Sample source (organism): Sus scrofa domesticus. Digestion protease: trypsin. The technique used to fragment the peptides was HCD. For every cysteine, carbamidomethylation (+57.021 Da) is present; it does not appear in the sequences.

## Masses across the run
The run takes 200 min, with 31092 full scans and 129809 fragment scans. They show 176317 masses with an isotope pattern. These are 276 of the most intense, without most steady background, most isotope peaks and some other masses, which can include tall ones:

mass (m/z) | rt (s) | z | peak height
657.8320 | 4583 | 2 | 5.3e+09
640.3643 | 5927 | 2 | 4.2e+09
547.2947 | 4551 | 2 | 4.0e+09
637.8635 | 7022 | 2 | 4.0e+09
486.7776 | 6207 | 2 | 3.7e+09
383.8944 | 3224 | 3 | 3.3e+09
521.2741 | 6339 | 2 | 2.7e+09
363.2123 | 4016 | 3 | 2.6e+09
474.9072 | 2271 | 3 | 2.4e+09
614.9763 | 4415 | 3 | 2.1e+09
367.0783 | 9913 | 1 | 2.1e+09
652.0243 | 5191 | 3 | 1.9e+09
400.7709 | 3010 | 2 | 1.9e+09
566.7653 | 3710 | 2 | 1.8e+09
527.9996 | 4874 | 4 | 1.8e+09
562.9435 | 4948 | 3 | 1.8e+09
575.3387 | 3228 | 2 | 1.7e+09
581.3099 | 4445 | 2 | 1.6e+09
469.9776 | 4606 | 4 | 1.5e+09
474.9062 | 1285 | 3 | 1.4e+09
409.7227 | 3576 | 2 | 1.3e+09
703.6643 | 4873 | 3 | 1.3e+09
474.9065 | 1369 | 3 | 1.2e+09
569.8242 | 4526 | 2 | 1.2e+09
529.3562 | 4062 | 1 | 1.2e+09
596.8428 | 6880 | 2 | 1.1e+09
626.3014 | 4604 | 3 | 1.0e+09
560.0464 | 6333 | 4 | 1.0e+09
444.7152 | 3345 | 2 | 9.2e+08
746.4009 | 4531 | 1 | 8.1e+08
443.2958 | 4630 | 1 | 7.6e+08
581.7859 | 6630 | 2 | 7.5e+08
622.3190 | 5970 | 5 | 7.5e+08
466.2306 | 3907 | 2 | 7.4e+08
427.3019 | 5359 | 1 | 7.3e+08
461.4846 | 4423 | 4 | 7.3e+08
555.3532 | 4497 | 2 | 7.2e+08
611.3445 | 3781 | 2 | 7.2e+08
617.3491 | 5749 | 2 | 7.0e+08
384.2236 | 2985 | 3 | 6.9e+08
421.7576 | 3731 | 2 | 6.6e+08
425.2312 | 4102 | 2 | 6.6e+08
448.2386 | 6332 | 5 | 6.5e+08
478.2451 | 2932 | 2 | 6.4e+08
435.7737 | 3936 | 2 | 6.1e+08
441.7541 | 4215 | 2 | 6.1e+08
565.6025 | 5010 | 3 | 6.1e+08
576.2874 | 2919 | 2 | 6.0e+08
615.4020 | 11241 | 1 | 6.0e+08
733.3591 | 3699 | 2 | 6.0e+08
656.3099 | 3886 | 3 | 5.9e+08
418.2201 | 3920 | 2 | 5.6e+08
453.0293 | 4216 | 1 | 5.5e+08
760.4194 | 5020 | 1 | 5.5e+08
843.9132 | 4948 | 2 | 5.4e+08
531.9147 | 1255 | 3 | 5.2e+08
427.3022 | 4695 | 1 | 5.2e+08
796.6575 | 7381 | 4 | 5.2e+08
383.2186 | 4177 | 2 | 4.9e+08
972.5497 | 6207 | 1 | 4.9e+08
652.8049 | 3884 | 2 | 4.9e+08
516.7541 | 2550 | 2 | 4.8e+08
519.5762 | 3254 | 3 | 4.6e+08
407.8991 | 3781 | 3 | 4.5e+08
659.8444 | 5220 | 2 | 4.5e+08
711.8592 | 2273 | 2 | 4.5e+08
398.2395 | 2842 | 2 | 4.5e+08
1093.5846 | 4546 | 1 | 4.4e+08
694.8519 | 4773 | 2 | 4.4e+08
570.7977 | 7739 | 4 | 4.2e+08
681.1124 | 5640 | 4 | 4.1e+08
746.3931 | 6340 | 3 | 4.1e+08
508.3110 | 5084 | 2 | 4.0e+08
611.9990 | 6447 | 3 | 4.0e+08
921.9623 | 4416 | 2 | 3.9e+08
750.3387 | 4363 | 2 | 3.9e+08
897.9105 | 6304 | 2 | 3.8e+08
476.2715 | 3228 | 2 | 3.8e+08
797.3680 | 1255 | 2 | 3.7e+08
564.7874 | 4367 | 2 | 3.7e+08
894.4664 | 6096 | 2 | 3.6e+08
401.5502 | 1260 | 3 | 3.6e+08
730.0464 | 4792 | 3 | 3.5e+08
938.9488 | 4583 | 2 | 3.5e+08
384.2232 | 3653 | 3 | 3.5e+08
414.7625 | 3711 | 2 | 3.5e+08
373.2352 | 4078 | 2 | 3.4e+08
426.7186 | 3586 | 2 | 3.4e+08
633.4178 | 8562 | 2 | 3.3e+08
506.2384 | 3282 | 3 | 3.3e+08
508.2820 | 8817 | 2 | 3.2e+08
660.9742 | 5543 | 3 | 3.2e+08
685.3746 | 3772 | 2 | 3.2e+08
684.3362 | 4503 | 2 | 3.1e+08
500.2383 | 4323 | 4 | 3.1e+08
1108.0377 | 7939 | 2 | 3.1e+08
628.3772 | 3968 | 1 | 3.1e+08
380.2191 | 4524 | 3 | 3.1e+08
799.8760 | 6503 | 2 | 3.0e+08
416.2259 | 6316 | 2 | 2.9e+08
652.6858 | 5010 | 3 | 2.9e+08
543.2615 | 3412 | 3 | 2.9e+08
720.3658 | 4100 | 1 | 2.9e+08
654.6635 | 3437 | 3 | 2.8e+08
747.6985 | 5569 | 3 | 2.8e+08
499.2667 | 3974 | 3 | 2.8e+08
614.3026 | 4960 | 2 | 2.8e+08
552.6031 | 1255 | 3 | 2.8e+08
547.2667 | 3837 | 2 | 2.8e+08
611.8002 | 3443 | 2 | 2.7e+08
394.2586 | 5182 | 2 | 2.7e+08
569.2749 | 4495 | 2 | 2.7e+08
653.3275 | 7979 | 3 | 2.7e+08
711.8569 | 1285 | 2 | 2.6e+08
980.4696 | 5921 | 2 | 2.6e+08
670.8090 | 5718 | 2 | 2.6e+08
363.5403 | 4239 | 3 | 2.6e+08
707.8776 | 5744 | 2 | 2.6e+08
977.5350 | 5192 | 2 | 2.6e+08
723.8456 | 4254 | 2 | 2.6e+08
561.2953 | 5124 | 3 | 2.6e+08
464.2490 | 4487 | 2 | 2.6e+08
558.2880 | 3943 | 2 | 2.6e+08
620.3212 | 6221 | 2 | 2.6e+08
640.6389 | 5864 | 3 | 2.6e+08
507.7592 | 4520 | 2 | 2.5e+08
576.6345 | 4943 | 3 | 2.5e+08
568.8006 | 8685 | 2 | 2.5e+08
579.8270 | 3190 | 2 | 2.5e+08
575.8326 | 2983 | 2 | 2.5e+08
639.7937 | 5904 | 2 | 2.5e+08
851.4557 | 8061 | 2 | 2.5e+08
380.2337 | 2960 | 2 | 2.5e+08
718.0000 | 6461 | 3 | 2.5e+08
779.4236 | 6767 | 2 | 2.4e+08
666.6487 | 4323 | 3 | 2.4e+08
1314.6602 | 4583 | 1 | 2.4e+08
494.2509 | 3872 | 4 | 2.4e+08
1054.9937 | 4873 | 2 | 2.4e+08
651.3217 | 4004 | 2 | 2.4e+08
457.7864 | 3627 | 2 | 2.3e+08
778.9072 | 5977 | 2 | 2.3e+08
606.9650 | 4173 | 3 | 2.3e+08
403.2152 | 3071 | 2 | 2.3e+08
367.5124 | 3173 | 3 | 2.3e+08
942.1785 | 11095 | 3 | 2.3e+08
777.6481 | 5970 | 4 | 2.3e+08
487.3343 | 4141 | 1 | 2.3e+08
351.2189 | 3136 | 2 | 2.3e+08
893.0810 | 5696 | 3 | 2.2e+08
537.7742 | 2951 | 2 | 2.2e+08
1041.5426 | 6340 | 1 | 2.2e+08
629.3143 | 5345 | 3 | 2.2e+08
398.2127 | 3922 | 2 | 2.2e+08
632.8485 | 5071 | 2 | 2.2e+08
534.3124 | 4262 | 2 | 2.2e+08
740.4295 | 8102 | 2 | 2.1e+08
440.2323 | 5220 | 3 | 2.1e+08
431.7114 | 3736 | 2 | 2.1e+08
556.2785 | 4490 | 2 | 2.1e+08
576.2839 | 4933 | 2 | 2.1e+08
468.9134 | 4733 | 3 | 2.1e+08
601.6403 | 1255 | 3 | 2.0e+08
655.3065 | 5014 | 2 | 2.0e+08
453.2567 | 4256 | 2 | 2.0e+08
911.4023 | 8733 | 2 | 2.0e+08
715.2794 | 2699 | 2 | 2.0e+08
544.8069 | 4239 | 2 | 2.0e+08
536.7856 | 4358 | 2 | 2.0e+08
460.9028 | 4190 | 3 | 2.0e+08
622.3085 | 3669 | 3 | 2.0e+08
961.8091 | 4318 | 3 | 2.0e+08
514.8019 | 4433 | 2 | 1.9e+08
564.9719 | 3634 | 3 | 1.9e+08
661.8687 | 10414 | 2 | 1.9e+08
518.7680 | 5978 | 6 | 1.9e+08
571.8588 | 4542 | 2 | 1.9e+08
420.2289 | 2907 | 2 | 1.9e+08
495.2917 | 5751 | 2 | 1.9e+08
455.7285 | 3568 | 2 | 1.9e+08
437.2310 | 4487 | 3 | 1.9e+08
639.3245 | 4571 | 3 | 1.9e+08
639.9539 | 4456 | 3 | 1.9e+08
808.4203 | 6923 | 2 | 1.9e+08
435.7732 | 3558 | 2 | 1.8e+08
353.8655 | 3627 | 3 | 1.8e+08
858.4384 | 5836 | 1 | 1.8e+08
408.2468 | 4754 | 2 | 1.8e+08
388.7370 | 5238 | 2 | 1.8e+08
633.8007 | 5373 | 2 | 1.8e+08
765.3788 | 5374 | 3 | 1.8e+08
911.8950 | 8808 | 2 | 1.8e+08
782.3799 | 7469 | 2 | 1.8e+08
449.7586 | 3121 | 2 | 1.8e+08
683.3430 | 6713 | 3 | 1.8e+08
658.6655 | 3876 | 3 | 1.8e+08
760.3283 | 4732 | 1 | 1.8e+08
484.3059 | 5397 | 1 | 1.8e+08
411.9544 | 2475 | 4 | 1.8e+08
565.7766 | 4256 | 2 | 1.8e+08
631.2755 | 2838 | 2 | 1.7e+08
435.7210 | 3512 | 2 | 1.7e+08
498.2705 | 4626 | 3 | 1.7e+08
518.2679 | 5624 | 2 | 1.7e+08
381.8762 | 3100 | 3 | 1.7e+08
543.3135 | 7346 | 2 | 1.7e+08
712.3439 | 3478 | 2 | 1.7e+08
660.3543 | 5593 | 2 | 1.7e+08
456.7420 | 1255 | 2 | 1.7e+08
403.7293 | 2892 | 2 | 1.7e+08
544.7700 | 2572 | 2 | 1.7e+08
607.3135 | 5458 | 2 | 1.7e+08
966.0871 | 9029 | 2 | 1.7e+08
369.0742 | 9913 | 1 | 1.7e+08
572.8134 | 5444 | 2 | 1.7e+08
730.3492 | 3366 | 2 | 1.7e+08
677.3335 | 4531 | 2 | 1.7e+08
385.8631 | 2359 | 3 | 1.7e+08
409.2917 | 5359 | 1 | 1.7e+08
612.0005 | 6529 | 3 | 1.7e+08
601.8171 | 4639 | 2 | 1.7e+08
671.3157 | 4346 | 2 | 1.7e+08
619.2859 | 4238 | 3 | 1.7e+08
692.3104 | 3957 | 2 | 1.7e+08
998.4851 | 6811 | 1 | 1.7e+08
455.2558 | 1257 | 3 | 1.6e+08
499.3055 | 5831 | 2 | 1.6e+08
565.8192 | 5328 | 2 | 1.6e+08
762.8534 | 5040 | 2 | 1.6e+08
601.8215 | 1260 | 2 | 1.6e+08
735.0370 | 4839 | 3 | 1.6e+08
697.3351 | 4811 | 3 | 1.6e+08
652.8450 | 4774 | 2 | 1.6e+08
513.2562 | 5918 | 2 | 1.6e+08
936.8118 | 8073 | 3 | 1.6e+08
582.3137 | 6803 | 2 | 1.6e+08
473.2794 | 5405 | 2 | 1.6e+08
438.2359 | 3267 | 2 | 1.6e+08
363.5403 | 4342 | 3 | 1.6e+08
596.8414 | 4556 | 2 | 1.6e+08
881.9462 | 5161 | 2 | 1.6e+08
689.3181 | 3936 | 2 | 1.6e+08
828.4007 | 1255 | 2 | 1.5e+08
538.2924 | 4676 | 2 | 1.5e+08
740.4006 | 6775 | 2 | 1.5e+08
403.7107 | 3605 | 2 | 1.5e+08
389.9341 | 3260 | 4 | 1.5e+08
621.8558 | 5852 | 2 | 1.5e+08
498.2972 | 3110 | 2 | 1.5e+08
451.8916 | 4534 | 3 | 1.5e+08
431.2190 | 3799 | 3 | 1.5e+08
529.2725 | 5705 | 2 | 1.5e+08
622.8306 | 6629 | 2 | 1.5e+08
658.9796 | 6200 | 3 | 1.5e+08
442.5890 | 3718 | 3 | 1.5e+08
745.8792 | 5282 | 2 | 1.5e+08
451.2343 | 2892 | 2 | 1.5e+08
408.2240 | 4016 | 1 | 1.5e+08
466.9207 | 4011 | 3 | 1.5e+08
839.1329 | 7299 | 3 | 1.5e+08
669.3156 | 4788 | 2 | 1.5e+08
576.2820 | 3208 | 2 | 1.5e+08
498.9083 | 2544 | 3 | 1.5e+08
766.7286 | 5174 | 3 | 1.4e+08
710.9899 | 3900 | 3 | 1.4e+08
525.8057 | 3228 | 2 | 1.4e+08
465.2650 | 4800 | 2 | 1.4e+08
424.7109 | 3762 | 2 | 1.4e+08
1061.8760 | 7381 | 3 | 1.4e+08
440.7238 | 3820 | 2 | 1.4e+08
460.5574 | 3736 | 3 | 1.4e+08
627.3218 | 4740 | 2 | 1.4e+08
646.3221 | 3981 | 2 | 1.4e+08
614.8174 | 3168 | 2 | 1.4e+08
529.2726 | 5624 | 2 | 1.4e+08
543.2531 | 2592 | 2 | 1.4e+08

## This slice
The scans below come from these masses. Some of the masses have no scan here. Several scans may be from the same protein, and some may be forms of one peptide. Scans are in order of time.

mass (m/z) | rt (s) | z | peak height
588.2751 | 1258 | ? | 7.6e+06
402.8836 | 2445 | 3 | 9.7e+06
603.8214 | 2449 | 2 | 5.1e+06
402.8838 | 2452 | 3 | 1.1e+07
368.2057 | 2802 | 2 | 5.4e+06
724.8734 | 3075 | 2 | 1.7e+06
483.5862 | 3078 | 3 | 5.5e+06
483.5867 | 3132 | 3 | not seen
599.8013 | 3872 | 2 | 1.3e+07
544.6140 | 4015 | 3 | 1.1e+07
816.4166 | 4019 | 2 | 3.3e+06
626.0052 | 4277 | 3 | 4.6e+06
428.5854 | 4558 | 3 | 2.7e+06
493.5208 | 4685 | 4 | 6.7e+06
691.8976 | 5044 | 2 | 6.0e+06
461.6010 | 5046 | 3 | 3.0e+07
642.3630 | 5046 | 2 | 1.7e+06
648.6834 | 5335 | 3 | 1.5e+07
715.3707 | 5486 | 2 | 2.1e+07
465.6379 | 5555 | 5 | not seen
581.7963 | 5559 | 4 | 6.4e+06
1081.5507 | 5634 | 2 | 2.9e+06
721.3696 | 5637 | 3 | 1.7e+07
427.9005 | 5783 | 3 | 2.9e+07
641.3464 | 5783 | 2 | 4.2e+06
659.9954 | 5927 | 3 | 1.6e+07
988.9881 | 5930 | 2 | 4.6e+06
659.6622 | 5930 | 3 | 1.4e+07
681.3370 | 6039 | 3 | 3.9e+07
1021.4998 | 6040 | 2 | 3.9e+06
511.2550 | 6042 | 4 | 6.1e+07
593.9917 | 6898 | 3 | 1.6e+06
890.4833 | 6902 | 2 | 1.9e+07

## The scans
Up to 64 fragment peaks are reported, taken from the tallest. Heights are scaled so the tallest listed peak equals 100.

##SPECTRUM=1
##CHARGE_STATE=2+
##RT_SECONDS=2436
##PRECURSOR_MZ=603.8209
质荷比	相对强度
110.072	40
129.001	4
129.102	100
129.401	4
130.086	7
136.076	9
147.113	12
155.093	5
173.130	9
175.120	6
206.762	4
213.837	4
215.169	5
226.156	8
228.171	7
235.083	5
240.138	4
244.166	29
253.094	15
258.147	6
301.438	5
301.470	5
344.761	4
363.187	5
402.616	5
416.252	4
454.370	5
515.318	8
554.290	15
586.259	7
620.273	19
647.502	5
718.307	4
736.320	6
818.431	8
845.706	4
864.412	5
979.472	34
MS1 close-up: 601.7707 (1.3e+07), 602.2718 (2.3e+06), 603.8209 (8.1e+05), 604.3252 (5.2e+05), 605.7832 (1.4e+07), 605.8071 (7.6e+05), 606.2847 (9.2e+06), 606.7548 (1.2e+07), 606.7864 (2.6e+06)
Possible identities:
1) VKGEYDVTAPK | 99%
Peak labels:
  129.102 y1-H2O
  130.086 y1-NH3
  136.076 Y immonium
  147.113 y1
  226.156 y2-H2O
  228.171 b2
  244.166 y2
  416.252 y4
  515.318 y5
  554.290 y10^2
  979.472 y9

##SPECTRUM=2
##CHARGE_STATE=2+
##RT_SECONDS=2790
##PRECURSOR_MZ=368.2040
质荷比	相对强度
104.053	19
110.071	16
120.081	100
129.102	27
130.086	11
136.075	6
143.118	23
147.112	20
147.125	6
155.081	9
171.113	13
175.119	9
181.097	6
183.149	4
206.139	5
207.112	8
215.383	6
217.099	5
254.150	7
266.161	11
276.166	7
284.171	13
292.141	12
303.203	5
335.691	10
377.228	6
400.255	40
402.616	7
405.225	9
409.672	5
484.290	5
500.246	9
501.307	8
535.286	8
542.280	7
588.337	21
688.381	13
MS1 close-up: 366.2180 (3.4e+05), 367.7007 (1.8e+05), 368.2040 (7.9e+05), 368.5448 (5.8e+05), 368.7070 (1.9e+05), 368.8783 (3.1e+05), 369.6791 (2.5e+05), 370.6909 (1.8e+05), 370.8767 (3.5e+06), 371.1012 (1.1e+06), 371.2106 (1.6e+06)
Possible identities:
1) FSTPGVK | 99%
Peak labels:
  120.081 F immonium
  129.102 y1-H2O
  130.086 y1-NH3
  147.112 y1
  155.081 PG internal
  207.112 a2
  217.099 b2-H2O
  254.150 PGV internal
  303.203 y3
  400.255 y4
  501.307 y5
  588.337 y6

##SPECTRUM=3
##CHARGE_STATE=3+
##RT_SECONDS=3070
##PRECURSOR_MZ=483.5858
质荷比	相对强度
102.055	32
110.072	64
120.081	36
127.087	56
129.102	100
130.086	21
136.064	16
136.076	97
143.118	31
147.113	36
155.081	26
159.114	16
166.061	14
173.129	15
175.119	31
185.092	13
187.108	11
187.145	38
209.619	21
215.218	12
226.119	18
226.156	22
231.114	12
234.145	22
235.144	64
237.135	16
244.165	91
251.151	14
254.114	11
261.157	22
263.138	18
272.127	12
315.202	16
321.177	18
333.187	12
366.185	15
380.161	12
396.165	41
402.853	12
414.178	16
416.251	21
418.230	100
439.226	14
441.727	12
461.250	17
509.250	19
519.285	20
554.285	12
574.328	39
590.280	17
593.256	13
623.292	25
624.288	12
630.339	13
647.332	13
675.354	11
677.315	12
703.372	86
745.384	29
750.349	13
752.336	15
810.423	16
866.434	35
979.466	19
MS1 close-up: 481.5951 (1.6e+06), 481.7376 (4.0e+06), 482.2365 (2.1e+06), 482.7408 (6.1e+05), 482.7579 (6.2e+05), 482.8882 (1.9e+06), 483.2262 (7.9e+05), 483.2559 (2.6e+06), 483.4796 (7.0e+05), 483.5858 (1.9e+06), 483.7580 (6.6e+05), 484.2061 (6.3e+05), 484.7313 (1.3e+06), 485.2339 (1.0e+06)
Possible identities:
1) GPSVKGEYDVTAPK as its M+1 isotope | 99%
Peak labels:
  102.055 E immonium
  127.087 a2
  129.102 y1-H2O
  130.086 y1-NH3
  136.076 Y immonium
  147.113 y1
  155.081 b2
  226.156 y2-H2O
  235.144 b5^2
  244.165 y2
  315.202 y3
  416.251 y4
  554.285 y10^2
  630.339 y6
  647.332 y12^2
  979.466 y9

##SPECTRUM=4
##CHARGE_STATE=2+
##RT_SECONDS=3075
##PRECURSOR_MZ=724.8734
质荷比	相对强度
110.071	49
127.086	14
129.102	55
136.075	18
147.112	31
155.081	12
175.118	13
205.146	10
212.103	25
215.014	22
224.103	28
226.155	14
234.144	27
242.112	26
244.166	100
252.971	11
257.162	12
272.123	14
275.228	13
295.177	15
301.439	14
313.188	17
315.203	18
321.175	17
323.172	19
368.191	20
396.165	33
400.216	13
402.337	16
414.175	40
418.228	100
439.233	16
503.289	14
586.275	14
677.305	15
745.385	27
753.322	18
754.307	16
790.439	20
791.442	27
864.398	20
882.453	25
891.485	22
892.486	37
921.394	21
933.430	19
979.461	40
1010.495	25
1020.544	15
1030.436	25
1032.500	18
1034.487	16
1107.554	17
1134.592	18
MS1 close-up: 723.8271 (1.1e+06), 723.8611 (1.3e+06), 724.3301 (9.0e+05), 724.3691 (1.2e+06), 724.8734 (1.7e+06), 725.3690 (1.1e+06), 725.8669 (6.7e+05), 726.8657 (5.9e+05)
Possible identities:
1) GPSVKGEYDVTAPK as its M+1 isotope | 99%
Peak labels:
  127.086 a2
  129.102 y1-H2O
  136.075 Y immonium
  147.112 y1
  155.081 b2
  224.103 b3-H2O
  226.155 y2-H2O
  242.112 b3
  244.166 y2
  315.203 y3
  323.172 b4-H2O
  933.430 b9
  979.461 y9
  1032.500 b10
  1107.554 y10

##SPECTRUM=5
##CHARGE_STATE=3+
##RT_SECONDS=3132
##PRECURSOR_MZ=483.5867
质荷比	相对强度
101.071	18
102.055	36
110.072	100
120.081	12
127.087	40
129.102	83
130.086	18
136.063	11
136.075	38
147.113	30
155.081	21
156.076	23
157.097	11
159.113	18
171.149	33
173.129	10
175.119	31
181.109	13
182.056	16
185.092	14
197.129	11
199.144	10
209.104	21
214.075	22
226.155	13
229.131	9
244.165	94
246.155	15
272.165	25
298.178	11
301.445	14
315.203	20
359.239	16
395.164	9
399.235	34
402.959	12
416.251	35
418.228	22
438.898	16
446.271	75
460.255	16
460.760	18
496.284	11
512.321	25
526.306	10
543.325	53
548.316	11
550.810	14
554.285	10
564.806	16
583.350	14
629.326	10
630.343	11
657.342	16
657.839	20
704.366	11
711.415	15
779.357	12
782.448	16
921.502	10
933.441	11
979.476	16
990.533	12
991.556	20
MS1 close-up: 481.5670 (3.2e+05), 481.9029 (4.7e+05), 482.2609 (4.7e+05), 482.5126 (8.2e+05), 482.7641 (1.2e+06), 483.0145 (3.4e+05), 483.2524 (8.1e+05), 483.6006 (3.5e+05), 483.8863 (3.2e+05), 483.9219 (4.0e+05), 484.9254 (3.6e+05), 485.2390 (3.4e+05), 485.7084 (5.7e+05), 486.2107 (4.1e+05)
Possible identities:
1) GPSVKGEYDVTAPK as its M+1 isotope | 99%
Peak labels:
  102.055 E immonium
  127.087 a2
  129.102 y1-H2O
  130.086 y1-NH3
  136.075 Y immonium
  147.113 y1
  155.081 b2
  226.155 y2-H2O
  244.165 y2
  298.178 y3-NH3
  315.203 y3
  416.251 y4
  526.306 b6
  554.285 y10^2
  630.343 y6
  933.441 b9
  979.476 y9

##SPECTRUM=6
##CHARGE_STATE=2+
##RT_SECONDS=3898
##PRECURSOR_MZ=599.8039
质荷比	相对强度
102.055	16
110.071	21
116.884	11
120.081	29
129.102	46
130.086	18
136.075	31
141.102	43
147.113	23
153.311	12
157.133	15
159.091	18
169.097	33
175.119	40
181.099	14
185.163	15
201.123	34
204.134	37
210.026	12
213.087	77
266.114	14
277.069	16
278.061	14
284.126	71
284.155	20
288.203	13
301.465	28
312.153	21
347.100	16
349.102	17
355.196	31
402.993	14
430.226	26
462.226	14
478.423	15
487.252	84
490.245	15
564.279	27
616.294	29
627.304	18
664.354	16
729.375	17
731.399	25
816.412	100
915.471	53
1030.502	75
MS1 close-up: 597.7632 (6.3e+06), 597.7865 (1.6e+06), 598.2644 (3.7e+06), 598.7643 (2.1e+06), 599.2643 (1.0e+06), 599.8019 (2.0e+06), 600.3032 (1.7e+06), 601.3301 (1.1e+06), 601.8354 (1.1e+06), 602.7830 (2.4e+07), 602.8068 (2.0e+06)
Possible identities:
1) APDVSLEGPEGK | 45%
2) APDVSIEGPEGK | 45%
Peak labels (top candidate):
  102.055 E immonium
  129.102 y1-H2O
  130.086 y1-NH3
  141.102 a2
  147.113 y1
  169.097 b2
  201.123 SL internal
  204.134 y2
  213.087 PD internal
  266.114 b3-H2O
  284.126 b3
  312.153 PDV internal
  430.226 y4
  487.252 y5
  564.279 y11^2
  616.294 y6
  729.375 y7
  816.412 y8
  915.471 y9
  1030.502 y10

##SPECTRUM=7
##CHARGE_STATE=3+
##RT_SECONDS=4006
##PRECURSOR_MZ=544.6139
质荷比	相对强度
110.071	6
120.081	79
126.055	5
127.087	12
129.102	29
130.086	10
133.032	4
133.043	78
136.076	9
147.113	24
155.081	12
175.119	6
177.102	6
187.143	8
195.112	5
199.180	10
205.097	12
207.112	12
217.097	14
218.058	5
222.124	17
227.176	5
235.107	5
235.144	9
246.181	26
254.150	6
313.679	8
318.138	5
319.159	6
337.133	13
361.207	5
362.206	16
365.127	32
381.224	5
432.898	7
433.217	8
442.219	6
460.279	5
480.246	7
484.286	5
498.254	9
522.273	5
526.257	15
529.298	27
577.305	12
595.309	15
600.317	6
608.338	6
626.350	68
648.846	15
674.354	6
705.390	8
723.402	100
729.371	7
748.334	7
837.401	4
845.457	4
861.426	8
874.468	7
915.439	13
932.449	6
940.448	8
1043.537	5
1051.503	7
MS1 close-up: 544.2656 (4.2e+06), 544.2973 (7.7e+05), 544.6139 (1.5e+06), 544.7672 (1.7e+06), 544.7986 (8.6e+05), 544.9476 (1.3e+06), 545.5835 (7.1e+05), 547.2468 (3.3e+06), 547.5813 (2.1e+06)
Possible identities:
1) FSTPGVKGEGPDVDVK | 99%
Peak labels:
  120.081 F immonium
  129.102 y1-H2O
  130.086 y1-NH3
  147.113 y1
  207.112 a2
  217.097 b2-H2O
  235.107 b2
  246.181 y2
  254.150 PGV internal
  361.207 y3
  432.898 y13^3
  460.279 y4
  522.273 y10^2
  600.317 y12^2
  648.846 y13^2
  729.371 y7
  915.439 y9
  1043.537 y10

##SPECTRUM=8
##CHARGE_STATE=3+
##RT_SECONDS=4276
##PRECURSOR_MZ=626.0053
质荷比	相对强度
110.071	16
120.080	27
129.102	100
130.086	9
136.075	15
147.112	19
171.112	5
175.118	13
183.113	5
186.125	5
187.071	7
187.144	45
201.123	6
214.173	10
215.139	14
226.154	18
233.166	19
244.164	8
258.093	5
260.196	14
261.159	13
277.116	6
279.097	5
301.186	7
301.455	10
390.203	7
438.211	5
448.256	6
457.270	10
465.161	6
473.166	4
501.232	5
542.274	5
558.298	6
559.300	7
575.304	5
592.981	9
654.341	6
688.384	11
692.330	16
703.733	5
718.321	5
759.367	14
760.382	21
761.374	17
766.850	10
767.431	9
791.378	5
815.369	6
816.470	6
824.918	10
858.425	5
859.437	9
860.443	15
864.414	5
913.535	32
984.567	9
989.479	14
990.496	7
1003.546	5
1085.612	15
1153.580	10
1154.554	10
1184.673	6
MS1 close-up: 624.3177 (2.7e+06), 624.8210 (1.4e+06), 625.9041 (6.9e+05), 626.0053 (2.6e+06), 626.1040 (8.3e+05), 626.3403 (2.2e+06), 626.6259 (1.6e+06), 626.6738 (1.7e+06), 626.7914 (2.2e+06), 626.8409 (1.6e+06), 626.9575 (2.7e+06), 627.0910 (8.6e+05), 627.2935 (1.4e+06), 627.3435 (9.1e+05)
Relative to scan 1, the neutral mass is about 669.37 Da heavier. Recurring here: that scan's y1. Moved by the same mass: that scan's y2 to 913.535 (y8 here), y4 to 1085.612 (y10 here), y5 to 1184.673 (y11 here).
Possible identities:
1) VKGEYDVTAPKLEGELK | 99%
Peak labels:
  129.102 y1-H2O
  130.086 y1-NH3
  136.075 Y immonium
  147.112 y1
  260.196 y2
  438.211 b8-NH3^2
  448.256 y8-H2O^2
  457.270 y8^2
  465.161 GEYD internal
  575.304 y5
  592.981 y16^3
  654.341 PKLEGE internal
  688.384 y6
  692.330 b6
  791.378 b7
  816.470 y7
  824.918 y15^2
  913.535 y8
  984.567 y9
  1085.612 y10
  1184.673 y11

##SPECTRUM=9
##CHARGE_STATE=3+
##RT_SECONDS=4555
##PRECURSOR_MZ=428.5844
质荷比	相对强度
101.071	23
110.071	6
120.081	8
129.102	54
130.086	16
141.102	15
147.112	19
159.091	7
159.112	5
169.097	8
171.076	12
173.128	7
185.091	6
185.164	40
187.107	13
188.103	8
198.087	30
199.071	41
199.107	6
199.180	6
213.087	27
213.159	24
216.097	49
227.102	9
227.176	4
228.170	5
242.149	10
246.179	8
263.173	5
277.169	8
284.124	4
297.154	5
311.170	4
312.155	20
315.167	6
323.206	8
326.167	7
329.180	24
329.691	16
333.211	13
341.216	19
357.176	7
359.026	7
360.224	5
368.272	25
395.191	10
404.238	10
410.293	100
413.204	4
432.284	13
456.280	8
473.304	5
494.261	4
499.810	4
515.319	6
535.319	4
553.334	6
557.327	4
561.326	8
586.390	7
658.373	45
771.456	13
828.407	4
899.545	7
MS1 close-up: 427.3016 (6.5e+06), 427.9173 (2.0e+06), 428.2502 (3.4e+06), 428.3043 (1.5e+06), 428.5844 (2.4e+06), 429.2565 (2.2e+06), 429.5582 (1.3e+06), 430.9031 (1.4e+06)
Possible identities:
1) APDVKLPEVSVK as its M+2 isotope | 99%
Peak labels:
  129.102 y1-H2O
  130.086 y1-NH3
  141.102 a2
  147.112 y1
  169.097 b2
  228.170 y2-H2O
  246.179 y2
  284.124 b3
  312.155 PDV internal
  326.167 PEV internal
  329.691 y6^2
  333.211 y3
  404.238 y11^3
  413.204 PEVS internal
  432.284 y4
  456.280 DVKL internal
  494.261 b5-NH3
  499.810 y9^2
  553.334 PDVKL internal
  557.327 y10^2
  561.326 y5
  658.373 y6
  771.456 y7
  899.545 y8

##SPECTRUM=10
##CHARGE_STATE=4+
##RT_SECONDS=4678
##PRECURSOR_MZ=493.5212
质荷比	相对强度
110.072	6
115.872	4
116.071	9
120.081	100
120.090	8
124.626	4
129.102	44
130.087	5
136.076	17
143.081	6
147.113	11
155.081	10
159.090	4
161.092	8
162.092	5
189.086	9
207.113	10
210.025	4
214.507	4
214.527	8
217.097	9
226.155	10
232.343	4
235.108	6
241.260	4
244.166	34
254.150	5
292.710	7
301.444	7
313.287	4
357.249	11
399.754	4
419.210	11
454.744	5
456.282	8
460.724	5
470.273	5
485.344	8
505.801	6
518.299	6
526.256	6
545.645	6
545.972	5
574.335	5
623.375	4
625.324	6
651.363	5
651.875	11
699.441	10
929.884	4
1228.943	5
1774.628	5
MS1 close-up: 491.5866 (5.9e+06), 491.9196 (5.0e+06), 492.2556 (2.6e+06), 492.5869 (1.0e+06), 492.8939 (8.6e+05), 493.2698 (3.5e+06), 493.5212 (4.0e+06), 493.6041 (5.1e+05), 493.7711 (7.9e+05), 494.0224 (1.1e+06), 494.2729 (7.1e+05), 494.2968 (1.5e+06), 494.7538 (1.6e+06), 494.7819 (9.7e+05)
Possible identities:
1) FSTPGVKGEGPDVDVKLPK as its M+1 isotope | 99%
Peak labels:
  120.081 F immonium
  129.102 y1-H2O
  130.087 y1-NH3
  147.113 y1
  155.081 PG internal
  161.092 ST-CO internal
  189.086 ST internal
  207.113 a2
  217.097 b2-H2O
  226.155 y2-H2O
  235.108 b2
  244.166 y2
  254.150 PGV internal
  292.710 y5^2
  357.249 y3
  399.754 y7^2
  456.282 DVKL internal
  485.344 y4
  505.801 y9^2
  545.645 y16^3
  699.441 y6

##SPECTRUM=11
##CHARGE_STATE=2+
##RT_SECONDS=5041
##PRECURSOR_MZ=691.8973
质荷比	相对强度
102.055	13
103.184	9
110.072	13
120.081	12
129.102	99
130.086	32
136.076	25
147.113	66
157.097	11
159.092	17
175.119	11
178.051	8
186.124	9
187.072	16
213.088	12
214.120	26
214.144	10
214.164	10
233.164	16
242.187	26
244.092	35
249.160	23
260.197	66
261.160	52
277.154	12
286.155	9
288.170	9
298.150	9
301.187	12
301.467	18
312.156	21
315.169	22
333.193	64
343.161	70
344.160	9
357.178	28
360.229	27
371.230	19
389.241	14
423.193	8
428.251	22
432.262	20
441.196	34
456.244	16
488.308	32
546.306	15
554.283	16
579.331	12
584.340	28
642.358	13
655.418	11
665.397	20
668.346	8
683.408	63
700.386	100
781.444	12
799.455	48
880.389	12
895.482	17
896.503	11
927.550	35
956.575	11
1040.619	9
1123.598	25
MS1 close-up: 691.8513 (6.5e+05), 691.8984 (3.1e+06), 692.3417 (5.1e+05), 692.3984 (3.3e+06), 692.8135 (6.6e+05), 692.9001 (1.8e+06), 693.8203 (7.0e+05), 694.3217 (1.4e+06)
Possible identities:
1) VGGEIKVPDVELK | 99%
Peak labels:
  102.055 E immonium
  129.102 a2
  130.086 y1-NH3
  147.113 y1
  157.097 b2
  186.124 a3
  187.072 GE internal
  213.088 PD internal
  214.120 b3
  242.187 y2-H2O
  244.092 GGE internal
  260.197 y2
  312.156 VPD internal
  343.161 b4
  357.178 GGEI internal
  371.230 y3-H2O
  389.241 y3
  428.251 a5
  441.196 PDVE internal
  456.244 b5
  488.308 y4
  554.283 PDVEL internal
  584.340 b6
  642.358 y12^2
  655.418 a7
  665.397 b7-H2O
  683.408 b7
  700.386 y6
  781.444 y7-H2O
  799.455 y7
  895.482 b9
  927.550 y8
  1123.598 b11

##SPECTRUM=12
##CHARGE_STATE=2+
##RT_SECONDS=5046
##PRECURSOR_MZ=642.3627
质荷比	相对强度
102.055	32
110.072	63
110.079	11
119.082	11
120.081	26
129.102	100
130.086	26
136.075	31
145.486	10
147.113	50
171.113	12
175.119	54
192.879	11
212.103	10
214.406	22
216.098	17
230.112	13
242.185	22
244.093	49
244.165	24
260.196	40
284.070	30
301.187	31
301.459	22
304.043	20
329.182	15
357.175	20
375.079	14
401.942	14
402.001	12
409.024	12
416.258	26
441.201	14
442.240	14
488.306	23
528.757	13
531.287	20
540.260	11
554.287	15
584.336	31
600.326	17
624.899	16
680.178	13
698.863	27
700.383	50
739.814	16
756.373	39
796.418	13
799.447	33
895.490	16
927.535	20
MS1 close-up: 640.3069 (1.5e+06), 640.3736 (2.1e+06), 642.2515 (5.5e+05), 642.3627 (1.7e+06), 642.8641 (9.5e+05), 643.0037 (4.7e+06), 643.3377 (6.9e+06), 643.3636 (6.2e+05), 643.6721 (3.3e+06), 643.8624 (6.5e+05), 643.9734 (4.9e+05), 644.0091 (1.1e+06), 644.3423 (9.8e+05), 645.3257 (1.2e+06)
Relative to scan 11, the neutral mass is about 99.07 Da lighter. The two peak together, so the shorter may have broken off the longer in the ion source. Recurring here: scan 11's y1, y2, y4, y6, y7 and y8. Moved by the same mass: scan 11's b4 to 244.093 (b3 here), b5 to 357.175 (b4 here), b7 to 584.336 (b6 here), b9 to 796.418 (b8 here).
Possible identities:
1) GGEIKVPDVELK | 99%
Peak labels:
  102.055 E immonium
  129.102 y1-H2O
  130.086 y1-NH3
  147.113 y1
  216.098 a3
  242.185 y2-H2O
  244.093 b3
  260.196 y2
  329.182 a4
  357.175 b4
  488.306 y4
  584.336 b6
  700.383 y6
  796.418 b8
  799.447 y7
  895.490 b9
  927.535 y8

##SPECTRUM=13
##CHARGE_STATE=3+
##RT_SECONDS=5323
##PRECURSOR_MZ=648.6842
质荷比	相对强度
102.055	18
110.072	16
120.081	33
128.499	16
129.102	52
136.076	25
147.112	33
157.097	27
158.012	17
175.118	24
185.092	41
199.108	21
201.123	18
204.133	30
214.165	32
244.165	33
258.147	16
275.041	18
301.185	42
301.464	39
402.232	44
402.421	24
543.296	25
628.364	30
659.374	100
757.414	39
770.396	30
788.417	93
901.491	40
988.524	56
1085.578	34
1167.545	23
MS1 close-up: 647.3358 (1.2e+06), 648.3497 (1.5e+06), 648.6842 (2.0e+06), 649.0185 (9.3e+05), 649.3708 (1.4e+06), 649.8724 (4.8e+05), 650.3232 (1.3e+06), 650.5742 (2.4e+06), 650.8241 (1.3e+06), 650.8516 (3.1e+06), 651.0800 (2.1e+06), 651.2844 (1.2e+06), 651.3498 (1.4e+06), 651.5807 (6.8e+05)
Possible identities:
1) GTKLDIETPSLEGTVTGPK as its M+1 isotope | 99%
Peak labels:
  102.055 E immonium
  129.102 y1-H2O
  147.112 y1
  157.097 PS-CO internal
  185.092 PS internal
  199.108 TP internal
  201.123 SL internal
  244.165 y2
  258.147 b5^2
  301.185 y3
  402.232 y4
  543.296 y11^2
  628.364 b6
  659.374 y7
  757.414 b7
  770.396 y8-H2O
  788.417 y8
  901.491 y9
  988.524 y10
  1085.578 y11

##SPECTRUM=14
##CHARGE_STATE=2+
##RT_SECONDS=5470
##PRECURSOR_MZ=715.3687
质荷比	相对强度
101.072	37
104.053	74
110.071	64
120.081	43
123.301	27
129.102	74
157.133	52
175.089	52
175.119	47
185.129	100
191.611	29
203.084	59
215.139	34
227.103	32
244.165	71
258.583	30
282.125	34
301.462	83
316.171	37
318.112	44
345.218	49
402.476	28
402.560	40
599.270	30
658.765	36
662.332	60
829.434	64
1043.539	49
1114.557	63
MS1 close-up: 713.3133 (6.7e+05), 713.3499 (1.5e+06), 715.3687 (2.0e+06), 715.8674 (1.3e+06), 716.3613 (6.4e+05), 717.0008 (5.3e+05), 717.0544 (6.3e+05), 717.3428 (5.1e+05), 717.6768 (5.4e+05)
Possible identities:
1) IAMADVDLNAATPK | 90%
Peak labels:
  104.053 M immonium
  129.102 y1-H2O
  157.133 a2
  185.129 b2
  244.165 y2
  316.171 b3
  318.112 MAD internal
  345.218 y3
  829.434 y8
  1043.539 y10
  1114.557 y11

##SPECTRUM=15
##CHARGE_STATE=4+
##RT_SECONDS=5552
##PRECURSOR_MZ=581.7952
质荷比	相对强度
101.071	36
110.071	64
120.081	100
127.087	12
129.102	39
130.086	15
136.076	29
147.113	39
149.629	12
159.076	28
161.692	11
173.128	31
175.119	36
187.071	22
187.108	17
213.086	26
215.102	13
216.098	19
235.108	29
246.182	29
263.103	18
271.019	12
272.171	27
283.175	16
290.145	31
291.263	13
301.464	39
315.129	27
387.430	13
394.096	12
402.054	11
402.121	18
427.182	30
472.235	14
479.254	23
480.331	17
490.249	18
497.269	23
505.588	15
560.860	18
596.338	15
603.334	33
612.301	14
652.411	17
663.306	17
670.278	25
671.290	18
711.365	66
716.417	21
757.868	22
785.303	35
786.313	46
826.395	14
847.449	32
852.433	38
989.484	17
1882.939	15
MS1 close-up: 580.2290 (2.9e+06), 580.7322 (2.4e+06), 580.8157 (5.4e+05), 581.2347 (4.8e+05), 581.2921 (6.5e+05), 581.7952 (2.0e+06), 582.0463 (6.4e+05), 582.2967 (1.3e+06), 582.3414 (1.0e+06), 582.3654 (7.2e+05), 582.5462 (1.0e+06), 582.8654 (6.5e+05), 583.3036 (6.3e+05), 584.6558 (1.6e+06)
Possible identities:
1) GPKVDVDVPDVDVHGPDWHLK | 90%
Peak labels:
  110.071 H immonium
  127.087 a2
  129.102 y1-H2O
  130.086 y1-NH3
  147.113 y1
  283.175 b3
  427.182 DVPD internal
  479.254 b5-H2O
  497.269 b5
  505.588 y13^3
  596.338 b6
  663.306 PDVDVH internal
  711.365 b7
  757.868 y13^2
  852.433 y7
  989.484 y8

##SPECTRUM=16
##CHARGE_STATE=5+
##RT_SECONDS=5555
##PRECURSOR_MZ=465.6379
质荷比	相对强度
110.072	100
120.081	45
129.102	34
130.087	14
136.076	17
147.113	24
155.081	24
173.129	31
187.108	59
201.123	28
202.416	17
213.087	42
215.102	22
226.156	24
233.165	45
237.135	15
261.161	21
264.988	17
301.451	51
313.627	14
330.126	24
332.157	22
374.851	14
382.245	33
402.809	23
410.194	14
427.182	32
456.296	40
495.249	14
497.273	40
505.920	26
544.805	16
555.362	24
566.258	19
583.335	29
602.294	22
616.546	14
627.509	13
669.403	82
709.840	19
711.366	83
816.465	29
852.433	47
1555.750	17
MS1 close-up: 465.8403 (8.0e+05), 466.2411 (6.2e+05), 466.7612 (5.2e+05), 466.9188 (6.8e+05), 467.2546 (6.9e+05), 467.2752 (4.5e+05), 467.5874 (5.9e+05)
Same neutral mass as scan 15, at another charge and at about the same time. The peaks in common include scan 15's b5, b7, y1 and y7.
Possible identities:
1) GPKVDVDVPDVDVHGPDWHLK | 90%
Peak labels:
  110.072 H immonium
  129.102 y1-H2O
  130.087 y1-NH3
  147.113 y1
  155.081 b2
  330.126 DVD internal
  382.245 b4
  427.182 DVPD internal
  495.249 y8^2
  497.273 b5
  583.335 y4
  602.294 y10^2
  711.366 b7
  852.433 y7

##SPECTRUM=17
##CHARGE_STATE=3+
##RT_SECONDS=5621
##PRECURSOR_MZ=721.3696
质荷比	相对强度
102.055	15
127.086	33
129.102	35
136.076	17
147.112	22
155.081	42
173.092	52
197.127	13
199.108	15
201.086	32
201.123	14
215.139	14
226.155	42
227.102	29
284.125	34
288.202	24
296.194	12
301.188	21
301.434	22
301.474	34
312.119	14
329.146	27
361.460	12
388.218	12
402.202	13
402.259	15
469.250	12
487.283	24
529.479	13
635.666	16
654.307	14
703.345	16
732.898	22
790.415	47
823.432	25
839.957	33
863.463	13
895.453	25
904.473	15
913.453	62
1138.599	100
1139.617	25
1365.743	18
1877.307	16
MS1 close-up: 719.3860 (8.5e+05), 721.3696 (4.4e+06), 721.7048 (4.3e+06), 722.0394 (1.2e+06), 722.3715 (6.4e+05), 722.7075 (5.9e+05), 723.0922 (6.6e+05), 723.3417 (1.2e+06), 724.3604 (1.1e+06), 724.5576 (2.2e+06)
Possible identities:
1) AEGPEVDVNLPKPDVDVSGPK | 99%
Peak labels:
  102.055 E immonium
  127.086 GP-CO internal
  129.102 y1-H2O
  147.112 y1
  155.081 GP internal
  173.092 a2
  199.108 PE-CO internal
  201.086 b2
  226.155 y2-H2O
  227.102 PE internal
  284.125 EGP internal
  301.188 y3
  329.146 DVN internal
  388.218 y4
  487.283 y5
  635.666 y18^3
  654.307 PEVDVN internal
  732.898 y14^2
  790.415 y15^2
  839.957 y16^2
  895.453 y9-H2O
  904.473 y17^2
  913.453 y9
  1138.599 y11
  1365.743 y13

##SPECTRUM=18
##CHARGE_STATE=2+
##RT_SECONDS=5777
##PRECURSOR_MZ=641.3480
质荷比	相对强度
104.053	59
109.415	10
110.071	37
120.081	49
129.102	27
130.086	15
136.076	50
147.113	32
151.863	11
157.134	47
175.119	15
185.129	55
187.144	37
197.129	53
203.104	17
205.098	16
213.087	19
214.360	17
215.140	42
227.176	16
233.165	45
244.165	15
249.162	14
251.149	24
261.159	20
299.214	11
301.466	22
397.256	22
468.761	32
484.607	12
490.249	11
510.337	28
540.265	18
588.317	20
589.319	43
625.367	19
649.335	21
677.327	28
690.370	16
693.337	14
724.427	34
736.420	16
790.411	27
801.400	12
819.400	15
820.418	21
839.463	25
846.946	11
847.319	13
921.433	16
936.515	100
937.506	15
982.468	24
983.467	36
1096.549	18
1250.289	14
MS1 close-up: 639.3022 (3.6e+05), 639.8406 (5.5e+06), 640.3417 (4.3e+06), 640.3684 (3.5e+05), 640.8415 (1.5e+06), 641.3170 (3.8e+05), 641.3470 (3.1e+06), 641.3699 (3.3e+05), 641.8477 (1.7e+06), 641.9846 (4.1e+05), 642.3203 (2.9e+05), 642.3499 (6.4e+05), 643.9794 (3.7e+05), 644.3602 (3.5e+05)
Possible identities:
1) ITMPDVDLHLK | 99%
Peak labels:
  104.053 M immonium
  110.071 H immonium
  129.102 y1-H2O
  130.086 y1-NH3
  147.113 y1
  187.144 a2
  197.129 b2-H2O
  215.140 b2
  397.256 y3
  468.761 y8^2
  510.337 y4
  540.265 PDVDL internal
  625.367 y5
  677.327 PDVDLH internal
  839.463 y7
  936.515 y8

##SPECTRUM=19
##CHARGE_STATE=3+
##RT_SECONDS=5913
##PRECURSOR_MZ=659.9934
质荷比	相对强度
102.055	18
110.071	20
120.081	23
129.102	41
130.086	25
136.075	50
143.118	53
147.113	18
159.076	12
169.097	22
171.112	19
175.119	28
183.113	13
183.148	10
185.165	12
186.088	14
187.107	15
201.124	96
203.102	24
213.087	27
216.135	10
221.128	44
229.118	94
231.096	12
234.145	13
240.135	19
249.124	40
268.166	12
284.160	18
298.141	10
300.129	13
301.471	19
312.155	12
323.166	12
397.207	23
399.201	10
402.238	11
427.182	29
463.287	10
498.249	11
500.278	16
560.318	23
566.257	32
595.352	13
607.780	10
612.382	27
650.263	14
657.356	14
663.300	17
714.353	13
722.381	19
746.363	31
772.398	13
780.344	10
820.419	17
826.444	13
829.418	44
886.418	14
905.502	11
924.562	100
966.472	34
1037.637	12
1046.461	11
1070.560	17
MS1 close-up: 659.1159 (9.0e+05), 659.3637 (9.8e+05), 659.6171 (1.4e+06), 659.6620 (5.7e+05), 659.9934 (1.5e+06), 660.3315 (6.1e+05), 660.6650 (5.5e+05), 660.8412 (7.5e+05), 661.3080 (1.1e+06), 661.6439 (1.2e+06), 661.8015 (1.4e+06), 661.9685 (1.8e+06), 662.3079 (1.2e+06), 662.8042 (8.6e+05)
Possible identities:
1) VEVSAPDVDVHGPDWNLK as its M+1 isotope | 90%
Peak labels:
  102.055 E immonium
  110.071 H immonium
  129.102 y1-H2O
  130.086 y1-NH3
  147.113 y1
  201.124 a2
  229.118 b2
  312.155 PDV internal
  397.207 b4-H2O
  427.182 PDVD internal
  560.318 y4
  746.363 y13^2
  772.398 y6
  829.418 y7
  966.472 y8

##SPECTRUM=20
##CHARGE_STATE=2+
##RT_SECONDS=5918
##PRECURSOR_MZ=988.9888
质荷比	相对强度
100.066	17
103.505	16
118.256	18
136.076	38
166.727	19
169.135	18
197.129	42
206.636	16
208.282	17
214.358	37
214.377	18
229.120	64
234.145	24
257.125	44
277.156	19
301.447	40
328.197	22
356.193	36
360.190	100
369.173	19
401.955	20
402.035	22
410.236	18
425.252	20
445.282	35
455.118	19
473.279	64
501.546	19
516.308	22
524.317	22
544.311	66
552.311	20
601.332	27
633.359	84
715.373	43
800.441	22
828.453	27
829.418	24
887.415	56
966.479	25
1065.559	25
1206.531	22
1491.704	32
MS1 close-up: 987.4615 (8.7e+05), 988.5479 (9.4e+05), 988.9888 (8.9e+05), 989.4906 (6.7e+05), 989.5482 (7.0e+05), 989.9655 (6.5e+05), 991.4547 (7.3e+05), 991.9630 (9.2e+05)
Possible identities:
1) VEVSAPDVDVHGPDWNLK | 90%
Peak labels:
  229.120 b2
  829.418 y7
  966.479 y8
  1065.559 y9
  1491.704 y13

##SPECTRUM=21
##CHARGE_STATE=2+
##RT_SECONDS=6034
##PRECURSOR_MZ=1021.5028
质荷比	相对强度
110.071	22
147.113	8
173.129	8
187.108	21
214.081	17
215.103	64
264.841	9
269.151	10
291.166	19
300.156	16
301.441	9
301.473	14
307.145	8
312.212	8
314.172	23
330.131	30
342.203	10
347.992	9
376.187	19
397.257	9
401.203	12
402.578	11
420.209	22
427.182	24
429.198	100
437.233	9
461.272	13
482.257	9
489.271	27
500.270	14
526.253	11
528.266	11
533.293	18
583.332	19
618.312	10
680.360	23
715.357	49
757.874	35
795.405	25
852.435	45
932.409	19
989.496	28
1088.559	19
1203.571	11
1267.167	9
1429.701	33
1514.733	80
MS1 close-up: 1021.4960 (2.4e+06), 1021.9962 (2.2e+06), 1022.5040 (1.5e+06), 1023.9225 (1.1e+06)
Against scan 15, this peptide measures about 282.16 Da lighter. The peaks in common include scan 15's y1, y7, y8 and y13^2. Moved by the same mass: scan 15's b5 to 215.103 (b2 here), b6 to 314.172 (b3 here), b7 to 429.198 (b4 here).
Possible identities:
1) VDVDVPDVDVHGPDWHLK | 99%
Peak labels:
  110.071 H immonium
  147.113 y1
  187.108 a2
  215.103 b2
  314.172 b3
  330.131 DVD internal
  397.257 y3
  401.203 a4
  427.182 DVPD internal
  429.198 b4
  437.233 WHL internal
  500.270 a5
  526.253 PDVDV internal
  528.266 b5
  583.332 y4
  680.360 y5-H2O
  757.874 y13^2
  795.405 y6
  852.435 y7
  989.496 y8
  1088.559 y9
  1514.733 y13

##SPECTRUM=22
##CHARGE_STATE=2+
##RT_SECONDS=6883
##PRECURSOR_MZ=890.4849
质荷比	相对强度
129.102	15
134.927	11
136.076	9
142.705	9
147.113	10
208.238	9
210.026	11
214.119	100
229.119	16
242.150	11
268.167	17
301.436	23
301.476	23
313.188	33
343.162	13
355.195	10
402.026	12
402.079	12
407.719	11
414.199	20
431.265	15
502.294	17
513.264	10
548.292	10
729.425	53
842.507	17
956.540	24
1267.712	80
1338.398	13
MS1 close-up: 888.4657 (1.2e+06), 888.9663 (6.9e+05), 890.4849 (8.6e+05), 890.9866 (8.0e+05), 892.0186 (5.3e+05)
Possible identities:
1) VNVEAPDVNIGGLAGNLK | 99%
Peak labels:
  129.102 y1-H2O
  147.113 y1
  214.119 b2
  229.119 VE internal
  242.150 GLA internal
  313.188 b3
  343.162 NVE internal
  414.199 NVEA internal
  431.265 y4
  502.294 y5
  513.264 b5
  729.425 y8
  842.507 y9
  956.540 y10
  1267.712 y13

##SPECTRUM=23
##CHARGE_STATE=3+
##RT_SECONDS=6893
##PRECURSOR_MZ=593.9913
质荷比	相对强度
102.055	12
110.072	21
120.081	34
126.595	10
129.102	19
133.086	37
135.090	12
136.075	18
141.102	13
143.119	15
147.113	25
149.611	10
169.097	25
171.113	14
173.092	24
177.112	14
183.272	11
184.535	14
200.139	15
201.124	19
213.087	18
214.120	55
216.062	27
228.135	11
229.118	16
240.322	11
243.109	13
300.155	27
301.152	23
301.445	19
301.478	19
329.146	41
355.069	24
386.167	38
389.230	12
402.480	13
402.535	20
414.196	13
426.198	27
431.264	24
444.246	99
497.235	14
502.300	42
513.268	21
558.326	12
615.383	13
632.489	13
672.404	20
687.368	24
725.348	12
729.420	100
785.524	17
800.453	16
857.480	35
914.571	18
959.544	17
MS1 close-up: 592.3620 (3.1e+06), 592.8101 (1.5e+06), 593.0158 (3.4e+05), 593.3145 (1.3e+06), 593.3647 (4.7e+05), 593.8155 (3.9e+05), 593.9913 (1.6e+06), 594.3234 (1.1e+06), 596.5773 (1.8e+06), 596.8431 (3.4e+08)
The same neutral mass as scan 22, in a different charge state and at about the same time. The peaks in common include scan 22's b2, b5, y1, y4, y5 and y8.
Possible identities:
1) VNVEAPDVNIGGLAGNLK | 99%
Peak labels:
  102.055 E immonium
  129.102 y1-H2O
  147.113 y1
  214.120 b2
  228.135 IGG internal
  243.109 AGN internal
  300.155 VEA internal
  329.146 DVN internal
  414.196 NVEA internal
  426.198 PDVN internal
  431.264 y4
  502.300 y5
  513.268 b5
  615.383 y6
  672.404 y7
  725.348 b7
  729.420 y8

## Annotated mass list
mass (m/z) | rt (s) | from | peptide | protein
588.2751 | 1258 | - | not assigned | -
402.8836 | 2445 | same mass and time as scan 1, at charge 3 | VKGEYDVTAPK | PDZ domain-containing protein (A0A8D1PL61)
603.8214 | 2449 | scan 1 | VKGEYDVTAPK | PDZ domain-containing protein (A0A8D1PL61)
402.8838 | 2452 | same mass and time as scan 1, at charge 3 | VKGEYDVTAPK | PDZ domain-containing protein (A0A8D1PL61)
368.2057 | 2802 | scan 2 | FSTPGVK | PDZ domain-containing protein (A0A8D1PL61)
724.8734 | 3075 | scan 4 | GPSVKGEYDVTAPK as its M+1 isotope | PDZ domain-containing protein (A0A8D1PL61)
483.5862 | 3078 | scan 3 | GPSVKGEYDVTAPK as its M+1 isotope | PDZ domain-containing protein (A0A8D1PL61)
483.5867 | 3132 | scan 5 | GPSVKGEYDVTAPK as its M+1 isotope | PDZ domain-containing protein (A0A8D1PL61)
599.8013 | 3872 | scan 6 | APDVSLEGPEGK (I or L uncertain) | PDZ domain-containing protein (A0A8D1PL61)
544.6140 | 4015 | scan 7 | FSTPGVKGEGPDVDVK | PDZ domain-containing protein (A0A8D1PL61)
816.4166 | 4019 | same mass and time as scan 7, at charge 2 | FSTPGVKGEGPDVDVK | PDZ domain-containing protein (A0A8D1PL61)
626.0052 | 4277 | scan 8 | VKGEYDVTAPKLEGELK | PDZ domain-containing protein (A0A8D1PL61)
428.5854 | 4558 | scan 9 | APDVKLPEVSVK as its M+2 isotope | PDZ domain-containing protein (A0A8D1PL61)
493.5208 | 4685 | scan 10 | FSTPGVKGEGPDVDVKLPK as its M+1 isotope | PDZ domain-containing protein (A0A8D1PL61)
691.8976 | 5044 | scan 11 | VGGEIKVPDVELK | PDZ domain-containing protein (A0A8D1PL61)
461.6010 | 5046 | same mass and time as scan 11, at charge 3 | VGGEIKVPDVELK | PDZ domain-containing protein (A0A8D1PL61)
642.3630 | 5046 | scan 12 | GGEIKVPDVELK | PDZ domain-containing protein (A0A8D1PL61)
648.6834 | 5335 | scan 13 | GTKLDIETPSLEGTVTGPK as its M+1 isotope | PDZ domain-containing protein (A0A8D1PL61)
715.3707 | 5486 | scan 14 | IAMADVDLNAATPK | PDZ domain-containing protein (A0A8D1PL61)
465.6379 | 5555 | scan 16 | GPKVDVDVPDVDVHGPDWHLK | PDZ domain-containing protein (A0A8D1PL61)
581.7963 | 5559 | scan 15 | GPKVDVDVPDVDVHGPDWHLK | PDZ domain-containing protein (A0A8D1PL61)
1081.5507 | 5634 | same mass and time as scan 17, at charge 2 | AEGPEVDVNLPKPDVDVSGPK | PDZ domain-containing protein (A0A8D1PL61)
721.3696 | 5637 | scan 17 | AEGPEVDVNLPKPDVDVSGPK | PDZ domain-containing protein (A0A8D1PL61)
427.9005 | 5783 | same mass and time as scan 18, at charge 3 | ITMPDVDLHLK | PDZ domain-containing protein (A0A8D1PL61)
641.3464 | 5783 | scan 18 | ITMPDVDLHLK | PDZ domain-containing protein (A0A8D1PL61)
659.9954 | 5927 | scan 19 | VEVSAPDVDVHGPDWNLK as its M+1 isotope | PDZ domain-containing protein (A0A8D1PL61)
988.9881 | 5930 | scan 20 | VEVSAPDVDVHGPDWNLK | PDZ domain-containing protein (A0A8D1PL61)
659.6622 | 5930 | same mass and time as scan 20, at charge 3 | VEVSAPDVDVHGPDWNLK | PDZ domain-containing protein (A0A8D1PL61)
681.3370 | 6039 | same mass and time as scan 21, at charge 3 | VDVDVPDVDVHGPDWHLK | PDZ domain-containing protein (A0A8D1PL61)
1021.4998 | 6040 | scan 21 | VDVDVPDVDVHGPDWHLK | PDZ domain-containing protein (A0A8D1PL61)
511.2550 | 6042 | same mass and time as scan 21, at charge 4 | VDVDVPDVDVHGPDWHLK | PDZ domain-containing protein (A0A8D1PL61)
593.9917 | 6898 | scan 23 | VNVEAPDVNIGGLAGNLK | PDZ domain-containing protein (A0A8D1PL61)
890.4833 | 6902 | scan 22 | VNVEAPDVNIGGLAGNLK | PDZ domain-containing protein (A0A8D1PL61)

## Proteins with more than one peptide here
- Scans 1, 2, 3, 4, 5, 6, 7, 8, 9, 10, 11, 12, 13, 14, 15, 16, 17, 18, 19, 20, 21, 22 and 23: 18 peptides of PDZ domain-containing protein (A0A8D1PL61). These scans cover residues 540-558, 571-584, 612-629, 638-656, 666-695, 713-750, 766-786, 791-802 and 820-857 of its 5620 residues.